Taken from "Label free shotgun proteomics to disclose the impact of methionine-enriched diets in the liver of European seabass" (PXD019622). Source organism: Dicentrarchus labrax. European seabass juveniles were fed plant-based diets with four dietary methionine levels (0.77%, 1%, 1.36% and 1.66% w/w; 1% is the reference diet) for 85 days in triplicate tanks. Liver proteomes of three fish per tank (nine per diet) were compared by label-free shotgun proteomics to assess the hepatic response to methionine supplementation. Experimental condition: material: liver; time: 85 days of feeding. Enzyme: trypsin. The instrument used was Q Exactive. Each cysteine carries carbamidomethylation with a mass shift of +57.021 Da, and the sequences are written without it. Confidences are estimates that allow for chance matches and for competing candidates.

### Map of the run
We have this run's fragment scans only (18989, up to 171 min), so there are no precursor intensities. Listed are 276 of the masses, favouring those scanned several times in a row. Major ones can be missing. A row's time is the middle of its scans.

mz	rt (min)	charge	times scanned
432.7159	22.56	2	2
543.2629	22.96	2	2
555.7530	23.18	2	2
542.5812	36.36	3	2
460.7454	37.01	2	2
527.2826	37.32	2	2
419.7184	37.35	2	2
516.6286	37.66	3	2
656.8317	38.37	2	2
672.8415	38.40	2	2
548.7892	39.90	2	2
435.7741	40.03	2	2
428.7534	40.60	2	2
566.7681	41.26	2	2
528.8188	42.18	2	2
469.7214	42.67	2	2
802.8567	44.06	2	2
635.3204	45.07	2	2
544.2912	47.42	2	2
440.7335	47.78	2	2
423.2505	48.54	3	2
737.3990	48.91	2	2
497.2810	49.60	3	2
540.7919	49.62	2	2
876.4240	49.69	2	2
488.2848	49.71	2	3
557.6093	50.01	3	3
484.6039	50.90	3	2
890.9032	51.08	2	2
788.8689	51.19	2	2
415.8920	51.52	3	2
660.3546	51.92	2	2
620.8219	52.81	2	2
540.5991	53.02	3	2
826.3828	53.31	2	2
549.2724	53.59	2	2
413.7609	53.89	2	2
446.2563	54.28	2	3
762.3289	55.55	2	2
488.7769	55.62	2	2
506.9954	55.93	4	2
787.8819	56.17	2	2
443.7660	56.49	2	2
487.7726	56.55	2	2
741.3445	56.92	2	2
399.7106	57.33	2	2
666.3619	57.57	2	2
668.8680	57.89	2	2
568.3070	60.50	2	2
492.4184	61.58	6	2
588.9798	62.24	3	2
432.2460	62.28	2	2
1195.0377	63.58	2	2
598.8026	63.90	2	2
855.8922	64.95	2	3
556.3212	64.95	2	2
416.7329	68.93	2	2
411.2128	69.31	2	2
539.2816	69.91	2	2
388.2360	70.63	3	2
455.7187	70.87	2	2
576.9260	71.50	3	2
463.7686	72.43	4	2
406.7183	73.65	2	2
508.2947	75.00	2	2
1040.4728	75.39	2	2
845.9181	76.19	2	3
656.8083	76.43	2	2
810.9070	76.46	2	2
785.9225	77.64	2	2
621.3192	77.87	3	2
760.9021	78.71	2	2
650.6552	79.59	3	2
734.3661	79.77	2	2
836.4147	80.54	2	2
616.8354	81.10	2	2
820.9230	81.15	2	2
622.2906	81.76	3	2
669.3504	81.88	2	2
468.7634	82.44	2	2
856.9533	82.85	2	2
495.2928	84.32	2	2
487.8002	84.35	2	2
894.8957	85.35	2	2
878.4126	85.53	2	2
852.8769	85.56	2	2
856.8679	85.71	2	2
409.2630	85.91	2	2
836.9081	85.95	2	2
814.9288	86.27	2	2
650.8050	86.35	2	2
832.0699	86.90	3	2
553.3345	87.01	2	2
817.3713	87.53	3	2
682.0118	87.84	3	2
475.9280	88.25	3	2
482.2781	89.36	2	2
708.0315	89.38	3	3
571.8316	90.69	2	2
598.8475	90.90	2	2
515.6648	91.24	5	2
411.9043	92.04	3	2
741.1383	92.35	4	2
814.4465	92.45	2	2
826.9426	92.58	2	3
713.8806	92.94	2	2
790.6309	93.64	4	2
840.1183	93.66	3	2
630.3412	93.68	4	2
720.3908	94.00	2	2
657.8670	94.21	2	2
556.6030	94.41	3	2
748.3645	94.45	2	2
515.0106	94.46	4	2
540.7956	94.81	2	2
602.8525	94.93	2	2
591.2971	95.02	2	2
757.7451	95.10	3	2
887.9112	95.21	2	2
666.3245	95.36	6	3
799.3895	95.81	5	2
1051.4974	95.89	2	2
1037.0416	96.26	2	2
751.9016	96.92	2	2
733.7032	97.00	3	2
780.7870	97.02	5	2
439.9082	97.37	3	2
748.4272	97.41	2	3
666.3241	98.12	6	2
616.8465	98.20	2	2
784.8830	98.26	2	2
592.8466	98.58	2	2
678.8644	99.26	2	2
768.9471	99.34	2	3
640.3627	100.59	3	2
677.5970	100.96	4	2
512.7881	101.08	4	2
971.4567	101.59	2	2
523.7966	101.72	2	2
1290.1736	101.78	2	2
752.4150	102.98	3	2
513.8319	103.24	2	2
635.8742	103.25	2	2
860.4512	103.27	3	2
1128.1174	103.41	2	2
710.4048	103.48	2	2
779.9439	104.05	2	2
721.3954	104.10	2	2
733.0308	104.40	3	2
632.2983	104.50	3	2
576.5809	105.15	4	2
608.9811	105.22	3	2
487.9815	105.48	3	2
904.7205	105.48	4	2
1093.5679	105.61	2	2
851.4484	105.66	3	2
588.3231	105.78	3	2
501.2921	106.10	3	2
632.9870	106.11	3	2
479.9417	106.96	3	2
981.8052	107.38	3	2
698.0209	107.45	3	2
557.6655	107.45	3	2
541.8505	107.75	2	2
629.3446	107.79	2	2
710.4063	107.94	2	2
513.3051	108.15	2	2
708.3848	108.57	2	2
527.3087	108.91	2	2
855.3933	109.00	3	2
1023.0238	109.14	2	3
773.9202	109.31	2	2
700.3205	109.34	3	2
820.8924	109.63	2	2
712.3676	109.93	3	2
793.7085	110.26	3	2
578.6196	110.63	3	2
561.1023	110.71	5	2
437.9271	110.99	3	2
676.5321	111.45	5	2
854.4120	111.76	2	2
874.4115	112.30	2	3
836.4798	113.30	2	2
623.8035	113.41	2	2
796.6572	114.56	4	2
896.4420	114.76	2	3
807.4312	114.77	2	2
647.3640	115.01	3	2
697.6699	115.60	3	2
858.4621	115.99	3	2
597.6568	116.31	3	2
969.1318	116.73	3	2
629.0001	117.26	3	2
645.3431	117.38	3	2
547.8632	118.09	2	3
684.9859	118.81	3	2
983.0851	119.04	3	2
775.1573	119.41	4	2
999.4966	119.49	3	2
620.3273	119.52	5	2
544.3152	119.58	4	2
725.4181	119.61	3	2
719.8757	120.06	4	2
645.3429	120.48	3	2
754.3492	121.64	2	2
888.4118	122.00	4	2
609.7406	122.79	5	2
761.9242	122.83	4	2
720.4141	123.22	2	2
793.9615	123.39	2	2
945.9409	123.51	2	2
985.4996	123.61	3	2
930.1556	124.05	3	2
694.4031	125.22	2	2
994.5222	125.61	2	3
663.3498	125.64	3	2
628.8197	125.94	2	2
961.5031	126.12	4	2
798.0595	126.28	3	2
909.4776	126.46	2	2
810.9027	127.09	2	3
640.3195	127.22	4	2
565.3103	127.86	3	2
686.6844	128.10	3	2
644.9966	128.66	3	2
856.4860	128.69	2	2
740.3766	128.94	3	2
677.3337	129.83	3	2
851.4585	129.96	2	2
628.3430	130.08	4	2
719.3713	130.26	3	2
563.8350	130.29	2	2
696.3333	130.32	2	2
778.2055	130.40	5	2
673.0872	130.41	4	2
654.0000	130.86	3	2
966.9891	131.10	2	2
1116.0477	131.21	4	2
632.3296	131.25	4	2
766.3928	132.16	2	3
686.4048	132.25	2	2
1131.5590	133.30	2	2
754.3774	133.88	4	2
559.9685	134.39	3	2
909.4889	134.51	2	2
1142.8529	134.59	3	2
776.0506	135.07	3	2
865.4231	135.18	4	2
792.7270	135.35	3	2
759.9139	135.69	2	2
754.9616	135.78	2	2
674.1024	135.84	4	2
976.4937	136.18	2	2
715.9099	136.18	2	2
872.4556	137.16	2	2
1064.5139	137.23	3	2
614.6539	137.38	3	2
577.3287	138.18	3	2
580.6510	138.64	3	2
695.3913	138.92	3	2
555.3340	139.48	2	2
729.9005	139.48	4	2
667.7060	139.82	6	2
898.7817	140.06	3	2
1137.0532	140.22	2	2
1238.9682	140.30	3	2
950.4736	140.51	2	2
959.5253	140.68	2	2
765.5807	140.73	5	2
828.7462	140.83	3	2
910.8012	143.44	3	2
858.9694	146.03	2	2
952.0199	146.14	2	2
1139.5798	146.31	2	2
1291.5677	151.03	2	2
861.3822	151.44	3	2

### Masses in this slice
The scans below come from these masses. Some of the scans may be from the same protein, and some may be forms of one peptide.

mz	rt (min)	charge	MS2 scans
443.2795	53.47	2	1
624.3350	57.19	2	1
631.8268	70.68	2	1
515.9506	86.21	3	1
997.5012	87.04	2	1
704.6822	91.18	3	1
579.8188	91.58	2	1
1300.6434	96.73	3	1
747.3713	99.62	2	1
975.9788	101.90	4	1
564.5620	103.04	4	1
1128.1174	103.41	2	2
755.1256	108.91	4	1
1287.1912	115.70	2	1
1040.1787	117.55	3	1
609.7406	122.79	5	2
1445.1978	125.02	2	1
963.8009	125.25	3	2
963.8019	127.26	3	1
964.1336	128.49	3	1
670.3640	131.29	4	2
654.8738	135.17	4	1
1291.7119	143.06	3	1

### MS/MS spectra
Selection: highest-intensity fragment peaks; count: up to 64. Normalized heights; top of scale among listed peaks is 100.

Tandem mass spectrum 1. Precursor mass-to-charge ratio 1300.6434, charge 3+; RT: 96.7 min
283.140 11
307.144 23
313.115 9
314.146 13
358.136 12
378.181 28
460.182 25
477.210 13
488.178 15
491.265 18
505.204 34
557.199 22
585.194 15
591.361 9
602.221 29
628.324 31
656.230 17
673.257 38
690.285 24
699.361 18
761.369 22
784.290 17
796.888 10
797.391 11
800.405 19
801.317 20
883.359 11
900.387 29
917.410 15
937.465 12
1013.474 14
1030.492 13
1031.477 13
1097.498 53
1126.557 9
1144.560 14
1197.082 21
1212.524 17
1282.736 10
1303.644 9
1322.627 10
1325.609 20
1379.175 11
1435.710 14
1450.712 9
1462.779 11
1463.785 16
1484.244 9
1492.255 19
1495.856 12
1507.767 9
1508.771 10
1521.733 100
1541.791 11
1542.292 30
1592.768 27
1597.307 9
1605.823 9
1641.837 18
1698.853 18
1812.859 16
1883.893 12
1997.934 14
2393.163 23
Peptide: GADNFNAQVIILNHPGQINAGYAPVLDCHTAHIACK - 99%
Protein: Elongation factor 1-alpha (LOC127358272, A0A8C4GTH8)
Explained peaks: 307.144 -> y2; 378.181 -> y3; 491.265 -> y4; 628.324 -> y5; 699.361 -> y6; 800.405 -> y7; 937.465 -> y8; 1097.498 -> y9; 1212.524 -> y10; 1325.609 -> y11; 1521.733 -> y13; 761.369 -> y13²⁺; 1592.768 -> y14; 796.888 -> y14²⁺; 1812.859 -> y16; 1883.893 -> y17; 1997.934 -> y18; 2393.163 -> y22; 1197.082 -> y22²⁺; 1322.627 -> y24²⁺; 1379.175 -> y25²⁺; 1435.710 -> y26²⁺; 1492.255 -> y27²⁺; 1541.791 -> y28²⁺; 1605.823 -> y29²⁺; 358.136 -> b4; 505.204 -> b5; 690.285 -> b7; 917.410 -> b9; 1030.492 -> b10; 1507.767 -> b14; 1597.307 -> y29-NH3²⁺; 488.178 -> b5-NH3; 602.221 -> b6-NH3; 673.257 -> b7-NH3; 801.317 -> b8-NH3; 900.387 -> b9-NH3; 1013.474 -> b10-NH3; 1126.557 -> b11-NH3; 477.210 -> a5; 283.140 -> internal PGQ; 314.146 -> internal NAQ; 797.391 -> y14²⁺ M+1; 1508.771 -> b14 M+1; 1542.292 -> y28²⁺ M+1

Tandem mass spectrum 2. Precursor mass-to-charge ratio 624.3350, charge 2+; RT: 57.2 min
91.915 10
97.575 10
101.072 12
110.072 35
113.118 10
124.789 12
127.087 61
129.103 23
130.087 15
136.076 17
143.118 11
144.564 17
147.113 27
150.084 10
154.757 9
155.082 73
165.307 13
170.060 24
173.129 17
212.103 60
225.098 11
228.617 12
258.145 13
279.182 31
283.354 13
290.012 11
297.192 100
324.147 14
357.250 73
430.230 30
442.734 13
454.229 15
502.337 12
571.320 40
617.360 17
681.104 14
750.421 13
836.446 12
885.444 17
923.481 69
Peptide: GPGISSYASAPLK - 99%
Protein: Ectonucleoside triphosphate diphosphohydrolase 1 (entpd1, A0A8C4HEC3)
Explained peaks: 147.113 -> y1; 357.250 -> y3; 836.446 -> y8; 923.481 -> y9; 155.082 -> b2; 212.103 -> b3; 129.103 -> y1-H2O; 130.087 -> y1-NH3; 127.087 -> a2; 258.145 -> internal GIS; 136.076 -> immonium Y

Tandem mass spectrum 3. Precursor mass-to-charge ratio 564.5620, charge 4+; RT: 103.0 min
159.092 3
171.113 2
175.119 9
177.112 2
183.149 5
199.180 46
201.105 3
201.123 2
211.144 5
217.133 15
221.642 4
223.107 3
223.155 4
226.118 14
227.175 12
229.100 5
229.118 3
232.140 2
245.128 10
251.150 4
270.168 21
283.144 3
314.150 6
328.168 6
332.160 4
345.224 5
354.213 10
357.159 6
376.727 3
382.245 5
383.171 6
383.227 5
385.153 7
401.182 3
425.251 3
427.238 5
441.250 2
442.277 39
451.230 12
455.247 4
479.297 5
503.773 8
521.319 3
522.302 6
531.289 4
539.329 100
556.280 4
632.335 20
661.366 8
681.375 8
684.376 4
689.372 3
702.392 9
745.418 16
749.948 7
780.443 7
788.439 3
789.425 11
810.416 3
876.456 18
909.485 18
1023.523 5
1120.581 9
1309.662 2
Peptide: LIPQKPMVVEPFSSYPPLGR - 99%
Protein: Elongation factor 1-alpha (LOC127358272, A0A8C4GTH8)
Explained peaks: 175.119 -> y1; 232.140 -> y2; 345.224 -> y3; 442.277 -> y4; 221.642 -> y4²⁺; 539.329 -> y5; 270.168 -> y5²⁺; 702.392 -> y6; 789.425 -> y7; 876.456 -> y8; 1023.523 -> y9; 1120.581 -> y10; 227.175 -> b2; 425.251 -> y4-NH3; 522.302 -> y5-NH3; 199.180 -> a2; 171.113 -> internal LG; 183.149 -> internal IP-CO; 201.105 -> internal PM-CO; 201.123 -> internal VE-CO; 211.144 -> internal IP; 217.133 -> internal PF-CO; 226.118 -> internal PQ; 229.100 -> internal PM; 229.118 -> internal VE; 245.128 -> internal PF; 314.150 -> internal PFS-H2O; 328.168 -> internal PMV; 332.160 -> internal PFS; 354.213 -> internal PQK; 427.238 -> internal PMVV; 556.280 -> internal PMVVE; 681.375 -> internal PQKPMV

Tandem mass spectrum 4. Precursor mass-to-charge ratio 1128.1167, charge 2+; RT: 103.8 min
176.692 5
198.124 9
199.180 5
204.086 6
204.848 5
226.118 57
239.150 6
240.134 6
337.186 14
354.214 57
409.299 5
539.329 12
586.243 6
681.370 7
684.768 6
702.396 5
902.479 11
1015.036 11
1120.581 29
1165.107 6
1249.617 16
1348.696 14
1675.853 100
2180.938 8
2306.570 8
The same neutral mass as scan 3, in a different charge state. Recurring here: scan 3's y5, y6 and y10.
Peptide: LIPQKPMVVEPFSSYPPLGR - 90%
Protein: Elongation factor 1-alpha (LOC127358272, A0A8C4GTH8)
Explained peaks: 539.329 -> y5; 702.396 -> y6; 1120.581 -> y10; 1249.617 -> y11; 1348.696 -> y12; 1675.853 -> y15; 902.479 -> y16²⁺; 1015.036 -> y18²⁺; 199.180 -> a2; 198.124 -> internal PQ-CO; 226.118 -> internal PQ; 354.214 -> internal PQK

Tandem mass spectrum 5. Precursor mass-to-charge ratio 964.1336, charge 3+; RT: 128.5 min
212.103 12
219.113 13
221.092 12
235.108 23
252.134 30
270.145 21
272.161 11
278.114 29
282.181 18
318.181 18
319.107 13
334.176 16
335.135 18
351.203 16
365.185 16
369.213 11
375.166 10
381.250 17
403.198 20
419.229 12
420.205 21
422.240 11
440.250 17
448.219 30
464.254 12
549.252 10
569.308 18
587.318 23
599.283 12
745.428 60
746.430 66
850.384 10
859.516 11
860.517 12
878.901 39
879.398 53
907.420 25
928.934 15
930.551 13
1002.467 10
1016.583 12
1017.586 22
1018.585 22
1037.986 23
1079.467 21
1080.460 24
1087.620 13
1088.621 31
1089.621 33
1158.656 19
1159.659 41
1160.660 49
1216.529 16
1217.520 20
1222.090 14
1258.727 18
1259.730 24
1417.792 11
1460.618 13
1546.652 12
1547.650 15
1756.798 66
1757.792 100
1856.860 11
Peptide: IGYNPATVAFVPISGWHGDN(deam)MLEGSEK - 35%
Protein: Elongation factor 1-alpha (LOC127358272, A0A8C4GTH8), if the peptide is right
Explained peaks: 549.252 -> y5; 1080.460 -> y10; 1217.520 -> y11; 1460.618 -> y13; 1547.650 -> y14; 1757.792 -> y16; 879.398 -> y16²⁺; 1856.860 -> y17; 928.934 -> y17²⁺; 1002.467 -> y18²⁺; 1037.986 -> y19²⁺; 1222.090 -> y23²⁺; 334.176 -> b3; 448.219 -> b4; 599.283 -> b6-NH3; 252.134 -> internal PAT-H2O; 270.145 -> internal PAT; 272.161 -> internal ATV; 318.181 -> internal VAF; 335.135 -> internal GYN; 369.213 -> internal PATV; 375.166 -> internal YNP; 419.229 -> internal TVAF; 440.250 -> internal PATVA; 587.318 -> internal PATVAF

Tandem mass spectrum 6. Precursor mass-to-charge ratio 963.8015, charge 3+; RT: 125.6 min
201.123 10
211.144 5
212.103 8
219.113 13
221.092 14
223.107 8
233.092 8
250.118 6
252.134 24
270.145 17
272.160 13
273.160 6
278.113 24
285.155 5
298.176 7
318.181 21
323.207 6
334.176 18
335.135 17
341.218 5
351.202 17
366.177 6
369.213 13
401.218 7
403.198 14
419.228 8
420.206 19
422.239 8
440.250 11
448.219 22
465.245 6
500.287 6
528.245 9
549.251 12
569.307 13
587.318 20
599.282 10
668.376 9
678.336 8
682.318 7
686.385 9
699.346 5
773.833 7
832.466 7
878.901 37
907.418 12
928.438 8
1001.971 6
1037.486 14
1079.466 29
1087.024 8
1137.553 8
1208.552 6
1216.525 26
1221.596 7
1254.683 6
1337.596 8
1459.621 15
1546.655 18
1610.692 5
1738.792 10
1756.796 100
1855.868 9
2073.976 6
Peptide: IGYNPATVAFVPISGWHGDNMLEGSEK - 60% or IGYNPATVAFVPISGWHGDNMLEASDK - 40%
Another sequence also explains some of the peaks.
Protein: Elongation factor 1-alpha (LOC127358272, A0A8C4GTH8), if the peptide is right
Explained peaks, assuming the first: 420.206 -> y4; 549.251 -> y5; 907.418 -> y8; 1079.466 -> y10; 1216.525 -> y11; 1459.621 -> y13; 1546.655 -> y14; 773.833 -> y14²⁺; 1756.796 -> y16; 878.901 -> y16²⁺; 1855.868 -> y17; 928.438 -> y17²⁺; 1001.971 -> y18²⁺; 2073.976 -> y19; 1037.486 -> y19²⁺; 1087.024 -> y20²⁺; 1137.553 -> y21²⁺; 1221.596 -> y23²⁺; 334.176 -> b3; 448.219 -> b4; 1738.792 -> y16-H2O; 528.245 -> b5-NH3; 599.282 -> b6-NH3; 699.346 -> b7-H2O; 201.123 -> internal TV; 211.144 -> internal PI; 212.103 -> internal NP; 219.113 -> internal AF; 221.092 -> internal GY; 250.118 -> internal YN-CO; 252.134 -> internal PAT-H2O; 270.145 -> internal PAT; 272.160 -> internal ATV; 278.113 -> internal YN; 298.176 -> internal PIS; 318.181 -> internal VAF; 335.135 -> internal GYN; 369.213 -> internal PATV; 419.228 -> internal TVAF; 440.250 -> internal PATVA; 587.318 -> internal PATVAF; 678.336 -> internal PISGWH

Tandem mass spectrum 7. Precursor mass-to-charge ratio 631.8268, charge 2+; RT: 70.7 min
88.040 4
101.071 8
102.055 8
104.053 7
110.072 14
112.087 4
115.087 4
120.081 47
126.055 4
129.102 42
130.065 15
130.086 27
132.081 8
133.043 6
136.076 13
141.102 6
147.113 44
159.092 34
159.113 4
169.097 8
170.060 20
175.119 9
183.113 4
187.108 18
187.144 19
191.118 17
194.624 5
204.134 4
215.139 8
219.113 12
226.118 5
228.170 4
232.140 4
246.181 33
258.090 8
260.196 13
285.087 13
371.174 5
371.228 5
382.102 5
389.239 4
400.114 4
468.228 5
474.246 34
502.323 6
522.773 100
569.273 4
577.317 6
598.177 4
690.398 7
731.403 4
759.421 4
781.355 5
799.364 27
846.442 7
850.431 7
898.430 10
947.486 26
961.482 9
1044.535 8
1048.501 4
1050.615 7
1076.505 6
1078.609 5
Peptide: FAPPCLTTEVK - 99%
Protein: Elongation factor 1-alpha (LOC127358272, A0A8C4GTH8)
Explained peaks: 147.113 -> y1; 246.181 -> y2; 577.317 -> y5; 690.398 -> y6; 850.431 -> y7; 947.486 -> y8; 474.246 -> y8²⁺; 1044.535 -> y9; 522.773 -> y9²⁺; 219.113 -> b2; 129.102 -> y1-H2O; 130.086 -> y1-NH3; 228.170 -> y2-H2O; 191.118 -> a2; 141.102 -> internal AP-CO; 169.097 -> internal AP; 187.144 -> internal LT-CO; 215.139 -> internal LT; 258.090 -> internal PC; 371.174 -> internal PCL; 468.228 -> internal PPCL; 569.273 -> internal PPCLT; 102.055 -> immonium E; 120.081 -> immonium F; 133.043 -> immonium C(cam)

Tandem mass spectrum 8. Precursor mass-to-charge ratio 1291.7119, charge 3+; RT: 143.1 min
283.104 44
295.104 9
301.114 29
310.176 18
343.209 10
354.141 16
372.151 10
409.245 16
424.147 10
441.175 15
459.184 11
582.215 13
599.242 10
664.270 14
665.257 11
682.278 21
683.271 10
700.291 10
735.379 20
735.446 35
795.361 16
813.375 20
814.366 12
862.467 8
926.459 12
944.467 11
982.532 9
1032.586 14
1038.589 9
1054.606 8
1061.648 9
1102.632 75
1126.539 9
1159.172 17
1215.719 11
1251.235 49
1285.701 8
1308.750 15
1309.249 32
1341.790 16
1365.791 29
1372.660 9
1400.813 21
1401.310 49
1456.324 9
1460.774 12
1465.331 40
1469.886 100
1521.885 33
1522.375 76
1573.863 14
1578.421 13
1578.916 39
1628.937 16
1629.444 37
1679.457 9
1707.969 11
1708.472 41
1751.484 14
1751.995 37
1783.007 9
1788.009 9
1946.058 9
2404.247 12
Peptide: EGNASGTTLLEALDAILPPARPTDKPLRLPLQDVYK - 99%
Protein: Elongation factor 1-alpha (LOC127358272, A0A8C4GTH8)
Explained peaks: 310.176 -> y2; 409.245 -> y3; 862.467 -> y7; 1341.790 -> y11; 1469.886 -> y12; 735.446 -> y12²⁺; 1783.007 -> y15; 1102.632 -> y19²⁺; 1159.172 -> y20²⁺; 1215.719 -> y21²⁺; 1251.235 -> y22²⁺; 1308.750 -> y23²⁺; 1400.813 -> y25²⁺; 1465.331 -> y26²⁺; 1521.885 -> y27²⁺; 1578.421 -> y28²⁺; 1628.937 -> y29²⁺; 1679.457 -> y30²⁺; 1707.969 -> y31²⁺; 1751.484 -> y32²⁺; 301.114 -> b3; 372.151 -> b4; 459.184 -> b5; 944.467 -> b10; 1372.660 -> b14; 2404.247 -> b24; 1456.324 -> y26-H2O²⁺; 283.104 -> b3-H2O; 354.141 -> b4-H2O; 441.175 -> b5-H2O; 599.242 -> b7-H2O; 700.291 -> b8-H2O; 813.375 -> b9-H2O; 814.366 -> b9-NH3; 926.459 -> b10-H2O; 1126.539 -> b12-H2O; 1285.701 -> p-H2O³⁺; 1309.249 -> y23²⁺ M+1; 1401.310 -> y25²⁺ M+1; 1522.375 -> y27²⁺ M+1; 1578.916 -> y28²⁺ M+1; 1629.444 -> y29²⁺ M+1; 1708.472 -> y31²⁺ M+1; 1751.995 -> y32²⁺ M+1

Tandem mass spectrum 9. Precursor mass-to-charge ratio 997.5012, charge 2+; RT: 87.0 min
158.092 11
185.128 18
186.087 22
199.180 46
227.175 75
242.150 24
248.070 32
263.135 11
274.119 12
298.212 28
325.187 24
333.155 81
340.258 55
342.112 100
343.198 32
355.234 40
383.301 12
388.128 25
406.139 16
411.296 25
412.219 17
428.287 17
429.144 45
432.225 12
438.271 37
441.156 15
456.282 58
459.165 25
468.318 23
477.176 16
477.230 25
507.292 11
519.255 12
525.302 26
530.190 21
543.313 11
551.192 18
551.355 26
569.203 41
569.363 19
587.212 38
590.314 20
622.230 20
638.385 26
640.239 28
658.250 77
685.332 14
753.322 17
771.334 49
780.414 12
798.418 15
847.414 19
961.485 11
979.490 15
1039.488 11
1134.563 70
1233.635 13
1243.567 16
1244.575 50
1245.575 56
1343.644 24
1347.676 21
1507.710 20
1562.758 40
Peptide: NAFVSQNVSSLQELGGSEK - 90%
Protein: UBR-type domain-containing protein (ubr4, A0A8P4GFQ3)
Explained peaks: 477.230 -> y5; 590.314 -> y6; 847.414 -> y8; 1134.563 -> y11; 1233.635 -> y12; 1347.676 -> y13; 1562.758 -> y15; 186.087 -> b2; 333.155 -> b3; 432.225 -> b4; 519.255 -> b5; 158.092 -> a2

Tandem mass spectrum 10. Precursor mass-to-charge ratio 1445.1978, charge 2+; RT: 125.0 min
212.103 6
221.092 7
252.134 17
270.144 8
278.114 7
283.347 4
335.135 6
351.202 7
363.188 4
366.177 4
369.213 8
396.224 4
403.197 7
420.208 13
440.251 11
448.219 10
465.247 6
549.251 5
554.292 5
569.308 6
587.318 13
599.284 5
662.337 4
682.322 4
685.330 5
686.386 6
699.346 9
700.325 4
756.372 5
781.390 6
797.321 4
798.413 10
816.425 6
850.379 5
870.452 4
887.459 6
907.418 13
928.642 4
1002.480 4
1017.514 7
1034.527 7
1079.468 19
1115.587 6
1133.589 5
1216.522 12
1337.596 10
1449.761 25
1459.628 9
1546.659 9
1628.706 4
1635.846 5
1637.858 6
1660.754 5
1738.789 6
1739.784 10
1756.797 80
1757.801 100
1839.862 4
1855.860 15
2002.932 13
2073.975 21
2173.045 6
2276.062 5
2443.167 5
Peptide: IGYNPATVAFVPISGWHGDNMLEGSEK - 90% or IGYNPATVAFVPISGWHGDNMLEASDK - 5%
Another sequence also explains some of the peaks.
Protein: Elongation factor 1-alpha (LOC127358272, A0A8C4GTH8)
Explained peaks, assuming the first: 363.188 -> y3; 420.208 -> y4; 549.251 -> y5; 662.337 -> y6; 907.418 -> y8; 1079.468 -> y10; 1216.522 -> y11; 1459.628 -> y13; 1546.659 -> y14; 1756.797 -> y16; 1855.860 -> y17; 2002.932 -> y18; 2073.975 -> y19; 2173.045 -> y20; 448.219 -> b4; 816.425 -> b8; 887.459 -> b9; 1034.527 -> b10; 1133.589 -> b11; 1738.789 -> y16-H2O; 1739.784 -> y16-NH3; 599.284 -> b6-NH3; 699.346 -> b7-H2O; 700.325 -> b7-NH3; 798.413 -> b8-H2O; 1017.514 -> b10-NH3; 1115.587 -> b11-H2O; 212.103 -> internal NP; 221.092 -> internal GY; 252.134 -> internal PAT-H2O; 270.144 -> internal PAT; 278.114 -> internal YN; 335.135 -> internal GYN; 369.213 -> internal PATV; 440.251 -> internal PATVA; 587.318 -> internal PATVAF; 1757.801 -> y16 M+1

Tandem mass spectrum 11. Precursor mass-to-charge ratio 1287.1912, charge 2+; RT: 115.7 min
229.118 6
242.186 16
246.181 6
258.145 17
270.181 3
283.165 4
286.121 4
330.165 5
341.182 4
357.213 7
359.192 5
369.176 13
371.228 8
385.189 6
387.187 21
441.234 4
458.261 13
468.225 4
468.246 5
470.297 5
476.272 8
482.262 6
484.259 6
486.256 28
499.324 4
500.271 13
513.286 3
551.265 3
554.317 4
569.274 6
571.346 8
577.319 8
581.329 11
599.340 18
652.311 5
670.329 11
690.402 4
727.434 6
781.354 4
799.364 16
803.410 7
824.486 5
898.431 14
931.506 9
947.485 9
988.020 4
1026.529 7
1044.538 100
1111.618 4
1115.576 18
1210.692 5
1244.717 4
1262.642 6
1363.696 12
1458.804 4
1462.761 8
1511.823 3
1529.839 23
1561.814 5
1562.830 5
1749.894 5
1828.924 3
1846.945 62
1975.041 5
Compared with scan 7, this peptide measures about 1310.73 Da heavier. The peaks in common include that scan's y2, y5, y6, y8 and y9. Shifted by that mass: that scan's b2 to 1529.839 (b15 here).
Peptide: VETGVLKPGMVVTFAPPCLTTEVK - 99%
Protein: Elongation factor 1-alpha (LOC127358272, A0A8C4GTH8)
Explained peaks: 246.181 -> y2; 476.272 -> y4; 577.319 -> y5; 690.402 -> y6; 947.485 -> y8; 1044.538 -> y9; 1115.576 -> y10; 1262.642 -> y11; 1363.696 -> y12; 1462.761 -> y13; 1749.894 -> y16; 1846.945 -> y17; 1975.041 -> y18; 988.020 -> y18²⁺; 229.118 -> b2; 330.165 -> b3; 387.187 -> b4; 486.256 -> b5; 599.340 -> b6; 727.434 -> b7; 824.486 -> b8; 1111.618 -> b11; 1210.692 -> b12; 1458.804 -> b14; 1529.839 -> b15; 357.213 -> y3-H2O; 458.261 -> y4-H2O; 1026.529 -> y9-H2O; 1828.924 -> y17-H2O; 369.176 -> b4-H2O; 468.246 -> b5-H2O; 581.329 -> b6-H2O; 1511.823 -> b15-H2O; 359.192 -> a4; 571.346 -> a6; 242.186 -> internal LK; 258.145 -> internal TGV; 270.181 -> internal GVL; 286.121 -> internal PGM; 371.228 -> internal TGVL; 385.189 -> internal PGMV; 468.225 -> internal PPCL; 484.259 -> internal PGMVV; 569.274 -> internal PPCLT

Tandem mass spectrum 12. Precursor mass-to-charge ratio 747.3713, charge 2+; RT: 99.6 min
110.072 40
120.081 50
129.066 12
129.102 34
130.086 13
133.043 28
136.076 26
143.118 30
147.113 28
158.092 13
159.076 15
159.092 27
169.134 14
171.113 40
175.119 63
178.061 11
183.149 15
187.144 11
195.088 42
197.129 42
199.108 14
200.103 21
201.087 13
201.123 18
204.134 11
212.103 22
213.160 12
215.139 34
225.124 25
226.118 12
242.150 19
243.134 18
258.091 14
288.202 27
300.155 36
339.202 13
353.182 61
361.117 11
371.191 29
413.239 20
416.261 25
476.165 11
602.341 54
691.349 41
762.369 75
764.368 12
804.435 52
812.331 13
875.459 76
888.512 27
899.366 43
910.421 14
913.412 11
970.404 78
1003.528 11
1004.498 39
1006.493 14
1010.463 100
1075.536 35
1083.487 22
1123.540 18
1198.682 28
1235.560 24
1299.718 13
Peptide: ELQLPCMSSLTSK - 90%
Protein: E3 ubiquitin-protein ligase HUWE1 (huwe1, A0A8C4I1S7)
Explained peaks: 147.113 -> y1; 913.412 -> y8; 1010.463 -> y9; 1123.540 -> y10; 243.134 -> b2; 371.191 -> b3; 129.102 -> y1-H2O; 130.086 -> y1-NH3; 225.124 -> b2-H2O; 353.182 -> b3-H2O; 215.139 -> a2; 133.043 -> immonium C(cam)

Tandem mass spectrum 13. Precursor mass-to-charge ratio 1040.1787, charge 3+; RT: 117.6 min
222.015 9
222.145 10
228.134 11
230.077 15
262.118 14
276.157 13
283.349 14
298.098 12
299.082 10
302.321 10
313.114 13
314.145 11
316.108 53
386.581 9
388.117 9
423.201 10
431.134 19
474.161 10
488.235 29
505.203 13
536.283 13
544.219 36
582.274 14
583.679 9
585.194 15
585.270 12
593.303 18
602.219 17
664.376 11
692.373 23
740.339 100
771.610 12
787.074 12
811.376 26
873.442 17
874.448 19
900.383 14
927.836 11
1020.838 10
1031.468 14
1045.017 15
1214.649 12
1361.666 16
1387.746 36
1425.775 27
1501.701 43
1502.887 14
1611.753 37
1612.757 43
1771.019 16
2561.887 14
Relative to scan 1, the neutral mass is about 781.39 Da lighter. The peaks in common include that scan's b5. Moved by the same mass: scan 1's y9 to 316.108 (y2 here), y10 to 431.134 (y3 here), y11 to 544.219 (y4 here), y13 to 740.339 (y6 here), y14 to 811.376 (y7 here).
Peptide: GADNFNAQVIILNHPGQINAGYAPVLDCH - 90%
Protein: Elongation factor 1-alpha (LOC127358272, A0A8C4GTH8)
Explained peaks: 316.108 -> y2; 431.134 -> y3; 544.219 -> y4; 740.339 -> y6; 811.376 -> y7; 1031.468 -> y9; 1611.753 -> y15; 1045.017 -> y19²⁺; 505.203 -> b5; 298.098 -> y2-H2O; 602.219 -> b6-NH3; 900.383 -> b9-NH3; 314.145 -> internal NAQ; 585.270 -> internal PVLDC; 1612.757 -> y15 M+1

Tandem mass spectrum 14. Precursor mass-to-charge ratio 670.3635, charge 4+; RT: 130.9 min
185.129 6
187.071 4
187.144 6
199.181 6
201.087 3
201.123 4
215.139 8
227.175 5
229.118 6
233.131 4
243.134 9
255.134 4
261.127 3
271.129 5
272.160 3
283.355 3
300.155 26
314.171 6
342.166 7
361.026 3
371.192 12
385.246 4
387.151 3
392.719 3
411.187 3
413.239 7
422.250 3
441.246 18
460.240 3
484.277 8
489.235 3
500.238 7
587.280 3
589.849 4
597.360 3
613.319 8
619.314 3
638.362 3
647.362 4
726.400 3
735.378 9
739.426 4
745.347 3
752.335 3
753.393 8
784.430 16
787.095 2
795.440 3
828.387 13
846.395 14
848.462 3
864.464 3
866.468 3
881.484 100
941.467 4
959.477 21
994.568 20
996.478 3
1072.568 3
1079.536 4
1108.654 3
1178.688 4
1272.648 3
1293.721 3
Peptide: KEGNASGTTLLEALDAILPPARPTDK - 99%
Protein: Elongation factor 1-alpha (LOC127358272, A0A8C4GTH8)
Explained peaks: 460.240 -> y4; 784.430 -> y7; 392.719 -> y7²⁺; 881.484 -> y8; 441.246 -> y8²⁺; 994.568 -> y9; 1178.688 -> y11; 589.849 -> y11²⁺; 1293.721 -> y12; 647.362 -> y12²⁺; 739.426 -> y14²⁺; 587.280 -> b6; 745.347 -> b8; 846.395 -> b9; 959.477 -> b10; 1072.568 -> b11; 1272.648 -> b13; 864.464 -> y8-NH3; 638.362 -> y12-H2O²⁺; 828.387 -> b9-H2O; 941.467 -> b10-H2O; 185.129 -> internal AL; 187.071 -> internal EG; 187.144 -> internal TL-CO; 199.181 -> internal LL-CO; 201.087 -> internal EA; 201.123 -> internal LD-CO; 215.139 -> internal TL; 227.175 -> internal LL; 229.118 -> internal LD; 243.134 -> internal LE; 300.155 -> internal ALD; 314.171 -> internal LEA; 371.192 -> internal ALDA; 413.239 -> internal LDAI; 422.250 -> internal PPAR

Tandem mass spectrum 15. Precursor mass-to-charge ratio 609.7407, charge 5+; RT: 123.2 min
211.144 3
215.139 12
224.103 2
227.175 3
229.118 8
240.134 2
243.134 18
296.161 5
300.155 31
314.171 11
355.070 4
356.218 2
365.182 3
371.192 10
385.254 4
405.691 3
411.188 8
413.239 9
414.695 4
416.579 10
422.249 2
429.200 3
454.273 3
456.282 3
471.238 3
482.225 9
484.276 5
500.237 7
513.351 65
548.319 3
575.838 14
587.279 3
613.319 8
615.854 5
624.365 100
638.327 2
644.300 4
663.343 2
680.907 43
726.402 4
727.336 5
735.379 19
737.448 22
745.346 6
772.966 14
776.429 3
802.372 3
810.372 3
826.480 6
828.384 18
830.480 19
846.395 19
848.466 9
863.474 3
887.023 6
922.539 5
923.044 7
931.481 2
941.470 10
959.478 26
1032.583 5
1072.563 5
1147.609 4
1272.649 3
Against scan 14, the neutral mass is about 366.24 Da heavier. The peaks in common include that scan's b6, b8, b9, b10, b11 and b13. Shifted by that mass, divided by the ion's charge: that scan's y4 to 826.480 (y7 here), y7²⁺ to 575.838 (y10²⁺ here), y8²⁺ to 624.365 (y11²⁺ here), y11²⁺ to 772.966 (y14²⁺ here), y12²⁺ to 830.480 (y15²⁺ here).
Peptide: KEGNASGTTLLEALDAILPPARPTDKPLR - 99%
Protein: Elongation factor 1-alpha (LOC127358272, A0A8C4GTH8)
Explained peaks: 385.254 -> y3; 513.351 -> y4; 826.480 -> y7; 575.838 -> y10²⁺; 624.365 -> y11²⁺; 416.579 -> y11³⁺; 680.907 -> y12²⁺; 454.273 -> y12³⁺; 737.448 -> y13²⁺; 772.966 -> y14²⁺; 830.480 -> y15²⁺; 887.023 -> y16²⁺; 922.539 -> y17²⁺; 587.279 -> b6; 644.300 -> b7; 745.346 -> b8; 846.395 -> b9; 959.478 -> b10; 1072.563 -> b11; 1272.649 -> b13; 615.854 -> y11-NH3²⁺; 240.134 -> b2-H2O; 727.336 -> b8-H2O; 828.384 -> b9-H2O; 414.695 -> b9-H2O²⁺; 941.470 -> b10-H2O; 471.238 -> b10-H2O²⁺; 931.481 -> a10; 211.144 -> internal LP; 215.139 -> internal TL; 227.175 -> internal LL; 229.118 -> internal LD; 243.134 -> internal LE; 296.161 -> internal LEA-H2O; 300.155 -> internal ALD; 314.171 -> internal LEA; 356.218 -> internal LLE; 371.192 -> internal ALDA; 413.239 -> internal LDAI; 422.249 -> internal PPAR; 429.200 -> internal EALD; 638.327 -> internal PARPTD; 923.044 -> y17²⁺ M+1

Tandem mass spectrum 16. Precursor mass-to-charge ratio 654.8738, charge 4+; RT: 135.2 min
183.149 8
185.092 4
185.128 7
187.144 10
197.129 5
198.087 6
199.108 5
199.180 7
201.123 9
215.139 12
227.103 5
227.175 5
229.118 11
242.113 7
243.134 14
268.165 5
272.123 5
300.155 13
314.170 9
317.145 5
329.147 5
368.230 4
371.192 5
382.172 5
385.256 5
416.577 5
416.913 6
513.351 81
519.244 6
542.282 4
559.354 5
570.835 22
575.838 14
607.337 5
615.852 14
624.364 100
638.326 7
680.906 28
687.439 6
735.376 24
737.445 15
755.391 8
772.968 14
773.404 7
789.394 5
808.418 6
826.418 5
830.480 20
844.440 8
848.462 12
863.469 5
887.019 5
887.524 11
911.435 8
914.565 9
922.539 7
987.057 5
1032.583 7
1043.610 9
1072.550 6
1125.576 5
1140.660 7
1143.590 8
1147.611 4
Against scan 15, this peptide measures about 428.20 Da lighter. Shared peaks include scan 15's y11²⁺, y11³⁺, y12²⁺, y13²⁺, y14²⁺, y15²⁺, y16²⁺ and y17²⁺. Shifted by that mass: scan 15's b8 to 317.145 (b4 here), b13 to 844.440 (b9 here).
Peptide: ASGTTLLEALDAILPPARPTDKPLR - 99%
Protein: Elongation factor 1-alpha (LOC127358272, A0A8C4GTH8)
Explained peaks: 385.256 -> y3; 513.351 -> y4; 575.838 -> y10²⁺; 624.364 -> y11²⁺; 416.577 -> y11³⁺; 680.906 -> y12²⁺; 737.445 -> y13²⁺; 772.968 -> y14²⁺; 830.480 -> y15²⁺; 887.019 -> y16²⁺; 922.539 -> y17²⁺; 987.057 -> y18²⁺; 1043.610 -> y19²⁺; 317.145 -> b4; 773.404 -> b8; 844.440 -> b9; 1072.550 -> b11; 1143.590 -> b12; 368.230 -> y3-NH3; 615.852 -> y11-NH3²⁺; 198.087 -> b3-H2O; 755.391 -> b8-H2O; 1125.576 -> b12-H2O; 185.128 -> internal AL; 187.144 -> internal TL-CO; 197.129 -> internal TL-H2O; 199.108 -> internal PT; 199.180 -> internal LL-CO; 201.123 -> internal LD-CO; 215.139 -> internal TL; 227.175 -> internal LL; 229.118 -> internal LD; 243.134 -> internal LE; 300.155 -> internal ALD; 314.170 -> internal LEA; 371.192 -> internal ALDA; 638.326 -> internal PARPTD; 416.913 -> y11³⁺ M+1

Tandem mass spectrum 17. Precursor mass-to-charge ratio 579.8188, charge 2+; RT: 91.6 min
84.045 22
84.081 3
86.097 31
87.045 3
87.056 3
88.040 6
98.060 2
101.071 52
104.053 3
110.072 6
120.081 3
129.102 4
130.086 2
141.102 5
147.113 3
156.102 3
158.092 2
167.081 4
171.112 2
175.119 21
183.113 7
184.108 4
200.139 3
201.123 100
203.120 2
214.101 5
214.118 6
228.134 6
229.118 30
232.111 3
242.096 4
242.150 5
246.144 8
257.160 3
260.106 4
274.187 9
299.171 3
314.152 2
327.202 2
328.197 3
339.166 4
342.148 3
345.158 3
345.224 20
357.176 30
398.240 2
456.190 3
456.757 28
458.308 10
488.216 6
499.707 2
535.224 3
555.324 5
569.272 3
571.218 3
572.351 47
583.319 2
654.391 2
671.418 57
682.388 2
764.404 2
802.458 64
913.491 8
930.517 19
Peptide: DLQMVNIAVR - 99%
Protein: Prohibitin (phb2b, A0A8C4EUT0)
Explained peaks: 175.119 -> y1; 274.187 -> y2; 345.224 -> y3; 458.308 -> y4; 572.351 -> y5; 671.418 -> y6; 802.458 -> y7; 930.517 -> y8; 229.118 -> b2; 357.176 -> b3; 488.216 -> b4; 158.092 -> y1-NH3; 257.160 -> y2-NH3; 328.197 -> y3-NH3; 555.324 -> y5-NH3; 654.391 -> y6-NH3; 913.491 -> y8-NH3; 339.166 -> b3-H2O; 569.272 -> b5-H2O; 88.040 -> a1; 201.123 -> a2; 171.112 -> internal AV; 200.139 -> internal NI-CO; 214.118 -> internal VN; 228.134 -> internal NI; 232.111 -> internal QM-CO; 242.150 -> internal LQ; 260.106 -> internal QM; 299.171 -> internal NIA; 327.202 -> internal VNI; 345.158 -> internal MVN; 398.240 -> internal VNIA; 84.045 -> immonium Q-NH3; 86.097 -> immonium L/I; 87.056 -> immonium N; 101.071 -> immonium Q; 104.053 -> immonium M

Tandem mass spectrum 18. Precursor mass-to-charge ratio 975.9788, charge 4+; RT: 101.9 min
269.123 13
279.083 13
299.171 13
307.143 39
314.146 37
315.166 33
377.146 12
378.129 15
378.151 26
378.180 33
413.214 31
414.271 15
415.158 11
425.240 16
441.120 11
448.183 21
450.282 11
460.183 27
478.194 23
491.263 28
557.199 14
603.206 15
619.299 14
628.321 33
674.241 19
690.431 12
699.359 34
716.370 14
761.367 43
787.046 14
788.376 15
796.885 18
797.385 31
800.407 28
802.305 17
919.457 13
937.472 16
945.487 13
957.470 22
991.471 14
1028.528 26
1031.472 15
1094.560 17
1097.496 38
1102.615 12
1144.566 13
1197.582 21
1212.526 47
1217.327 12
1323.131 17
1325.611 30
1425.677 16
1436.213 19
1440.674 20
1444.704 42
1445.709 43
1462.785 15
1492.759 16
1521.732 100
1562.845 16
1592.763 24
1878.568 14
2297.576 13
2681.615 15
Against scan 1, the neutral mass is about 0.98 Da heavier. The peaks in common include scan 1's y8, y9, y10, y11, y13, y13²⁺, y14 and y14²⁺. Shifted by that mass: scan 1's b10 to 1031.472.
Peptide: GADN(deam)FNAQVIILNHPGQINAGYAPVLDCHTAHIACK - 65% or GADNFN(deam)AQVIILNHPGQINAGYAPVLDCHTAHIACK - 20%
Same sequence; the site is what is uncertain.
Protein: Elongation factor 1-alpha (LOC127358272, A0A8C4GTH8)
Explained peaks, assuming the first: 307.143 -> y2; 378.180 -> y3; 491.263 -> y4; 628.321 -> y5; 699.359 -> y6; 800.407 -> y7; 937.472 -> y8; 1097.496 -> y9; 1212.526 -> y10; 1325.611 -> y11; 1521.732 -> y13; 761.367 -> y13²⁺; 1592.763 -> y14; 796.885 -> y14²⁺; 957.470 -> y26³⁺; 1094.560 -> y30³⁺; 1031.472 -> b10; 1144.566 -> b11; 919.457 -> y8-H2O; 788.376 -> y14-NH3²⁺; 603.206 -> b6-NH3; 674.241 -> b7-NH3; 802.305 -> b8-NH3; 299.171 -> internal AQV; 314.146 -> internal NAQ; 377.146 -> internal N(deam)FN; 378.129 -> internal DN(deam)F; 413.214 -> internal NAQV; 425.240 -> internal PVLD; 448.183 -> internal N(deam)FNA; 797.385 -> y14²⁺ M+1

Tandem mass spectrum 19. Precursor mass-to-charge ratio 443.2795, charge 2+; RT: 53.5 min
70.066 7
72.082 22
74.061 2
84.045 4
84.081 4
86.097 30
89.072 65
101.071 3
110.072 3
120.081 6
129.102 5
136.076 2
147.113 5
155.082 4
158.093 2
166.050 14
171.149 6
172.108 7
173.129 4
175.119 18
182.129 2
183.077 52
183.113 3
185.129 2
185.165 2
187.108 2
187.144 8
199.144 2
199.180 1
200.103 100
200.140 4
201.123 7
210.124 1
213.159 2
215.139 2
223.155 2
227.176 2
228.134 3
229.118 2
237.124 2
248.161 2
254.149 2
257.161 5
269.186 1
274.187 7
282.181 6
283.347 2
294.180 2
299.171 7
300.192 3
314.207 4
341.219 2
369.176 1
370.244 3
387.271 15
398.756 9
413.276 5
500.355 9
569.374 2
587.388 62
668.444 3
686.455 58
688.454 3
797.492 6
Peptide: AQVSLLVR - 99%
Protein: Prohibitin (phb2b, A0A8C4EUT0)
Explained peaks: 175.119 -> y1; 274.187 -> y2; 387.271 -> y3; 500.355 -> y4; 587.388 -> y5; 686.455 -> y6; 200.103 -> b2; 299.171 -> b3; 158.093 -> y1-NH3; 257.161 -> y2-NH3; 370.244 -> y3-NH3; 569.374 -> y5-H2O; 668.444 -> y6-H2O; 797.492 -> y7-NH3; 398.756 -> y7-H2O²⁺; 183.077 -> b2-NH3; 369.176 -> b4-NH3; 172.108 -> a2; 173.129 -> internal SL-CO; 183.113 -> internal SL-H2O; 185.165 -> internal LV-CO; 187.108 -> internal VS; 199.180 -> internal LL-CO; 200.140 -> internal QV-CO; 201.123 -> internal SL; 213.159 -> internal LV; 227.176 -> internal LL; 228.134 -> internal QV; 282.181 -> internal VSL-H2O; 300.192 -> internal VSL; 314.207 -> internal SLL; 413.276 -> internal VSLL; 72.082 -> immonium V; 84.045 -> immonium Q-NH3; 86.097 -> immonium L/I; 101.071 -> immonium Q

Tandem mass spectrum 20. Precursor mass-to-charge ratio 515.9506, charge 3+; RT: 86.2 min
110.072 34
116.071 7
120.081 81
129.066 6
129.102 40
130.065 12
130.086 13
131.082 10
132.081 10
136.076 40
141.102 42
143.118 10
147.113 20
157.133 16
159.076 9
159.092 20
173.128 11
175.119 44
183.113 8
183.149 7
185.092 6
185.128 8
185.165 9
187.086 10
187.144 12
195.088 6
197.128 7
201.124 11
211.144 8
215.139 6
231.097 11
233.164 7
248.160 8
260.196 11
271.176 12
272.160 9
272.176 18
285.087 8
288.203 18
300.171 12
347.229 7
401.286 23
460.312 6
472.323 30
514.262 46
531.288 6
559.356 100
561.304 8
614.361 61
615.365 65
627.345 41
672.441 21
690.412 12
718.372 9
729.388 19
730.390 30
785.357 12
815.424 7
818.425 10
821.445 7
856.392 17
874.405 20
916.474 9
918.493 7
Peptide: LFGHSSSSALSAILR - 90%
Protein: E3 ubiquitin-protein ligase HUWE1 (huwe1, A0A8C4I1S7)
Explained peaks: 175.119 -> y1; 288.203 -> y2; 401.286 -> y3; 472.323 -> y4; 559.356 -> y5; 672.441 -> y6; 874.405 -> b9; 271.176 -> y2-NH3; 300.171 -> b3-H2O; 785.357 -> b8-H2O; 856.392 -> b9-H2O; 233.164 -> a2; 272.160 -> internal SAL; 110.072 -> immonium H; 120.081 -> immonium F

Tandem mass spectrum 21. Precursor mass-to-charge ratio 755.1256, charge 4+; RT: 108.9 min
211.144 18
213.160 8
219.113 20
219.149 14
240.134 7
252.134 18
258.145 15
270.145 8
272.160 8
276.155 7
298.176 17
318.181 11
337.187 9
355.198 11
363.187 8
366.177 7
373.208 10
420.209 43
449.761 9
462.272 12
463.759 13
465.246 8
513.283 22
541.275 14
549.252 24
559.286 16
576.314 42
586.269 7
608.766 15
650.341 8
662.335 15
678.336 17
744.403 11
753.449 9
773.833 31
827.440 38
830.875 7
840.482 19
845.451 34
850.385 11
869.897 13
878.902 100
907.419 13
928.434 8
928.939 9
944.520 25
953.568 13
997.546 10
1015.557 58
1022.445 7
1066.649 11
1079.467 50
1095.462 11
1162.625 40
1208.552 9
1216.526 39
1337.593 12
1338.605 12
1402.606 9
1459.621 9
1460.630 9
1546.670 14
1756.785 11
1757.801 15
Against scan 10, this peptide measures about 128.09 Da heavier. Shared peaks include that scan's y5, y6, y8, y10, y11, y13, y14 and y16. Moved by the same mass: that scan's b4 to 576.314 (b5 here), b8 to 944.520 (b9 here), b9 to 1015.557 (b10 here), b10 to 1162.625 (b11 here).
Peptide: KIGYNPATVAFVPISGWHGDNMLEGSEK - 99%
Protein: Elongation factor 1-alpha (LOC127358272, A0A8C4GTH8)
Explained peaks: 276.155 -> y2; 363.187 -> y3; 420.209 -> y4; 549.252 -> y5; 662.335 -> y6; 907.419 -> y8; 1022.445 -> y9; 1079.467 -> y10; 1216.526 -> y11; 608.766 -> y11²⁺; 1402.606 -> y12; 1459.621 -> y13; 1546.670 -> y14; 773.833 -> y14²⁺; 1756.785 -> y16; 878.902 -> y16²⁺; 586.269 -> y16³⁺; 928.434 -> y17²⁺; 462.272 -> b4; 576.314 -> b5; 337.187 -> b6²⁺; 744.403 -> b7; 845.451 -> b8; 944.520 -> b9; 1015.557 -> b10; 1162.625 -> b11; 258.145 -> y2-H2O; 869.897 -> y16-H2O²⁺; 559.286 -> b5-NH3; 827.440 -> b8-H2O; 463.759 -> b9-H2O²⁺; 997.546 -> b10-H2O; 211.144 -> internal PI; 219.113 -> internal AF; 252.134 -> internal PAT-H2O; 270.145 -> internal PAT; 272.160 -> internal ATV; 298.176 -> internal PIS; 318.181 -> internal VAF; 355.198 -> internal PISG; 541.275 -> internal PISGW; 678.336 -> internal PISGWH; 928.939 -> y17²⁺ M+1; 1460.630 -> y13 M+1; 1757.801 -> y16 M+1
Likely also present: SDIQLLSPVLAPEK (2+), giving 373.208 -> y3; 753.449 -> y7; 840.482 -> y8; 953.568 -> y9; 1066.649 -> y10

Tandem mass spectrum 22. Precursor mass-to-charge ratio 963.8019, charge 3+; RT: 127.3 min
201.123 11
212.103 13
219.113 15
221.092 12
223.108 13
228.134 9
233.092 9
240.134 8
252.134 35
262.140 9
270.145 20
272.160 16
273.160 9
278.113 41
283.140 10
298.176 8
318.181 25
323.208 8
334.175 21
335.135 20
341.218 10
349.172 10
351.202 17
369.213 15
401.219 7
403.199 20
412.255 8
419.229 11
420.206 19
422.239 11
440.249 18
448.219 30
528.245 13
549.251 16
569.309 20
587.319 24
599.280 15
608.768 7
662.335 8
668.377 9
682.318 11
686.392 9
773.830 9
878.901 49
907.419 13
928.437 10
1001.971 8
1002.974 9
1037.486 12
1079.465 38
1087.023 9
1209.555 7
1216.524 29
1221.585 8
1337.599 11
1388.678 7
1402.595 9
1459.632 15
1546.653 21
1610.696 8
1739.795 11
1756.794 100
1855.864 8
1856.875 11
Peptide: IGYNPATVAFVPISGWHGDNMLEASDK - 98%
Protein: a variant or close relative of Elongation factor 1-alpha (LOC127358272, A0A8C4GTH8)
Explained peaks: 262.140 -> y2; 349.172 -> y3; 420.206 -> y4; 549.251 -> y5; 662.335 -> y6; 907.419 -> y8; 1079.465 -> y10; 1216.524 -> y11; 608.768 -> y11²⁺; 1402.595 -> y12; 1459.632 -> y13; 1546.653 -> y14; 773.830 -> y14²⁺; 1756.794 -> y16; 878.901 -> y16²⁺; 1855.864 -> y17; 928.437 -> y17²⁺; 1001.971 -> y18²⁺; 1037.486 -> y19²⁺; 1087.023 -> y20²⁺; 1221.585 -> y23²⁺; 334.175 -> b3; 448.219 -> b4; 528.245 -> b5-NH3; 599.280 -> b6-NH3; 201.123 -> internal TV; 212.103 -> internal NP; 219.113 -> internal AF; 221.092 -> internal GY; 252.134 -> internal PAT-H2O; 270.145 -> internal PAT; 272.160 -> internal ATV; 278.113 -> internal YN; 283.140 -> internal NPA; 298.176 -> internal PIS; 318.181 -> internal VAF; 335.135 -> internal GYN; 369.213 -> internal PATV; 419.229 -> internal TVAF; 440.249 -> internal PATVA; 587.319 -> internal PATVAF; 1856.875 -> y17 M+1

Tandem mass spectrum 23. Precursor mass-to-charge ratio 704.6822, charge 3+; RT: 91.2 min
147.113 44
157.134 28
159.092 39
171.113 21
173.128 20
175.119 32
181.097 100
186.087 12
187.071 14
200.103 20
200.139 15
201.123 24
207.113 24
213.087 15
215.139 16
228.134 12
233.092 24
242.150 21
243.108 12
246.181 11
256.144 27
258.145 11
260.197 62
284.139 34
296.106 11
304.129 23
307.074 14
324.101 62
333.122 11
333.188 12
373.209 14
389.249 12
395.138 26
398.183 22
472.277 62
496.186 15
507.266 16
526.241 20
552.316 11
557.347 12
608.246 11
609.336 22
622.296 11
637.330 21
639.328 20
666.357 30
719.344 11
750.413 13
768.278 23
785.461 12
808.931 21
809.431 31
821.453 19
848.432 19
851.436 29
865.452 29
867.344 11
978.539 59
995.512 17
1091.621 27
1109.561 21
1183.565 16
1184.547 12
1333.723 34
Peptide: YCATPWNQIIQQHPDIK - 99%
Protein: Ectonucleoside triphosphate diphosphohydrolase 1 (entpd1, A0A8C4HEC3)
Explained peaks: 147.113 -> y1; 260.197 -> y2; 472.277 -> y4; 609.336 -> y5; 865.452 -> y7; 978.539 -> y8; 1091.621 -> y9; 1333.723 -> y11; 808.931 -> y13²⁺; 324.101 -> b2; 395.138 -> b3; 496.186 -> b4; 848.432 -> y7-NH3; 296.106 -> a2; 333.122 -> internal CAT; 398.183 -> internal PWN; 507.266 -> internal IQQH; 526.241 -> internal PWNQ; 639.328 -> internal PWNQI; 159.092 -> immonium W; 809.431 -> y13²⁺ M+1

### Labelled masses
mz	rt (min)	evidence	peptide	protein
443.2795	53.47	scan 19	AQVSLLVR	phb2b
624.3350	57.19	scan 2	GPGISSYASAPLK	entpd1
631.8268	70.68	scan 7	FAPPCLTTEVK	Elongation factor 1-alpha (A0A8C4GTH8)
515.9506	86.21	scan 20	LFGHSSSSALSAILR	huwe1
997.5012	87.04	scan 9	NAFVSQNVSSLQELGGSEK	ubr4
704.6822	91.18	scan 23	YCATPWNQIIQQHPDIK	entpd1
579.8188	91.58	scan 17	DLQMVNIAVR	phb2b
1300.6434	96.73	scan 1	GADNFNAQVIILNHPGQINAGYAPVLDCHTAHIACK	Elongation factor 1-alpha (A0A8C4GTH8)
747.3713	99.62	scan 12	ELQLPCMSSLTSK	huwe1
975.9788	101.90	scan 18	GADN(deam)FNAQVIILNHPGQINAGYAPVLDCHTAHIACK (site uncertain)	Elongation factor 1-alpha (A0A8C4GTH8)
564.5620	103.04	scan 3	LIPQKPMVVEPFSSYPPLGR	Elongation factor 1-alpha (A0A8C4GTH8)
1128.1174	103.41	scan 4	LIPQKPMVVEPFSSYPPLGR	Elongation factor 1-alpha (A0A8C4GTH8)
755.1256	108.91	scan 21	KIGYNPATVAFVPISGWHGDNMLEGSEK	Elongation factor 1-alpha (A0A8C4GTH8)
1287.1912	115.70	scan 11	VETGVLKPGMVVTFAPPCLTTEVK	Elongation factor 1-alpha (A0A8C4GTH8)
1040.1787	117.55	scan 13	GADNFNAQVIILNHPGQINAGYAPVLDCH	Elongation factor 1-alpha (A0A8C4GTH8)
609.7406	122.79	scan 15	KEGNASGTTLLEALDAILPPARPTDKPLR	Elongation factor 1-alpha (A0A8C4GTH8)
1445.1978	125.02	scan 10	IGYNPATVAFVPISGWHGDNMLEGSEK	Elongation factor 1-alpha (A0A8C4GTH8)
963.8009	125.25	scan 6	IGYNPATVAFVPISGWHGDNMLEGSEK (uncertain)	Elongation factor 1-alpha (A0A8C4GTH8), if the peptide is right
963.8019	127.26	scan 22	IGYNPATVAFVPISGWHGDNMLEASDK	a variant or close relative of Elongation factor 1-alpha (A0A8C4GTH8)
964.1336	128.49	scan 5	IGYNPATVAFVPISGWHGDN(deam)MLEGSEK (only a guess)	Elongation factor 1-alpha (A0A8C4GTH8), if the peptide is right
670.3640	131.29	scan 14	KEGNASGTTLLEALDAILPPARPTDK	Elongation factor 1-alpha (A0A8C4GTH8)
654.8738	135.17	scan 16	ASGTTLLEALDAILPPARPTDKPLR	Elongation factor 1-alpha (A0A8C4GTH8)
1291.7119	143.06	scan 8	EGNASGTTLLEALDAILPPARPTDKPLRLPLQDVYK	Elongation factor 1-alpha (A0A8C4GTH8)

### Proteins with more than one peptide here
- Scans 1, 3, 4, 7, 8, 10, 11, 13, 14, 15, 16, 18, 21 and 22: 12 peptides of Elongation factor 1-alpha (LOC127358272, A0A8C4GTH8) or of its close relatives. Scans 5 and 6 may belong here too.
- Scans 2 and 23: 2 peptides of Ectonucleoside triphosphate diphosphohydrolase 1 (entpd1, A0A8C4HEC3). These scans cover residues 90-102 and 378-394 of its 499 residues.
- Scans 12 and 20: 2 peptides of E3 ubiquitin-protein ligase HUWE1 (huwe1, A0A8C4I1S7). These scans cover residues 3208-3222 and 3870-3882 of its 4576 residues.
- Scans 17 and 19: 2 peptides of Prohibitin (phb2b, A0A8C4EUT0). These scans cover residues 107-116 and 167-174 of its 306 residues.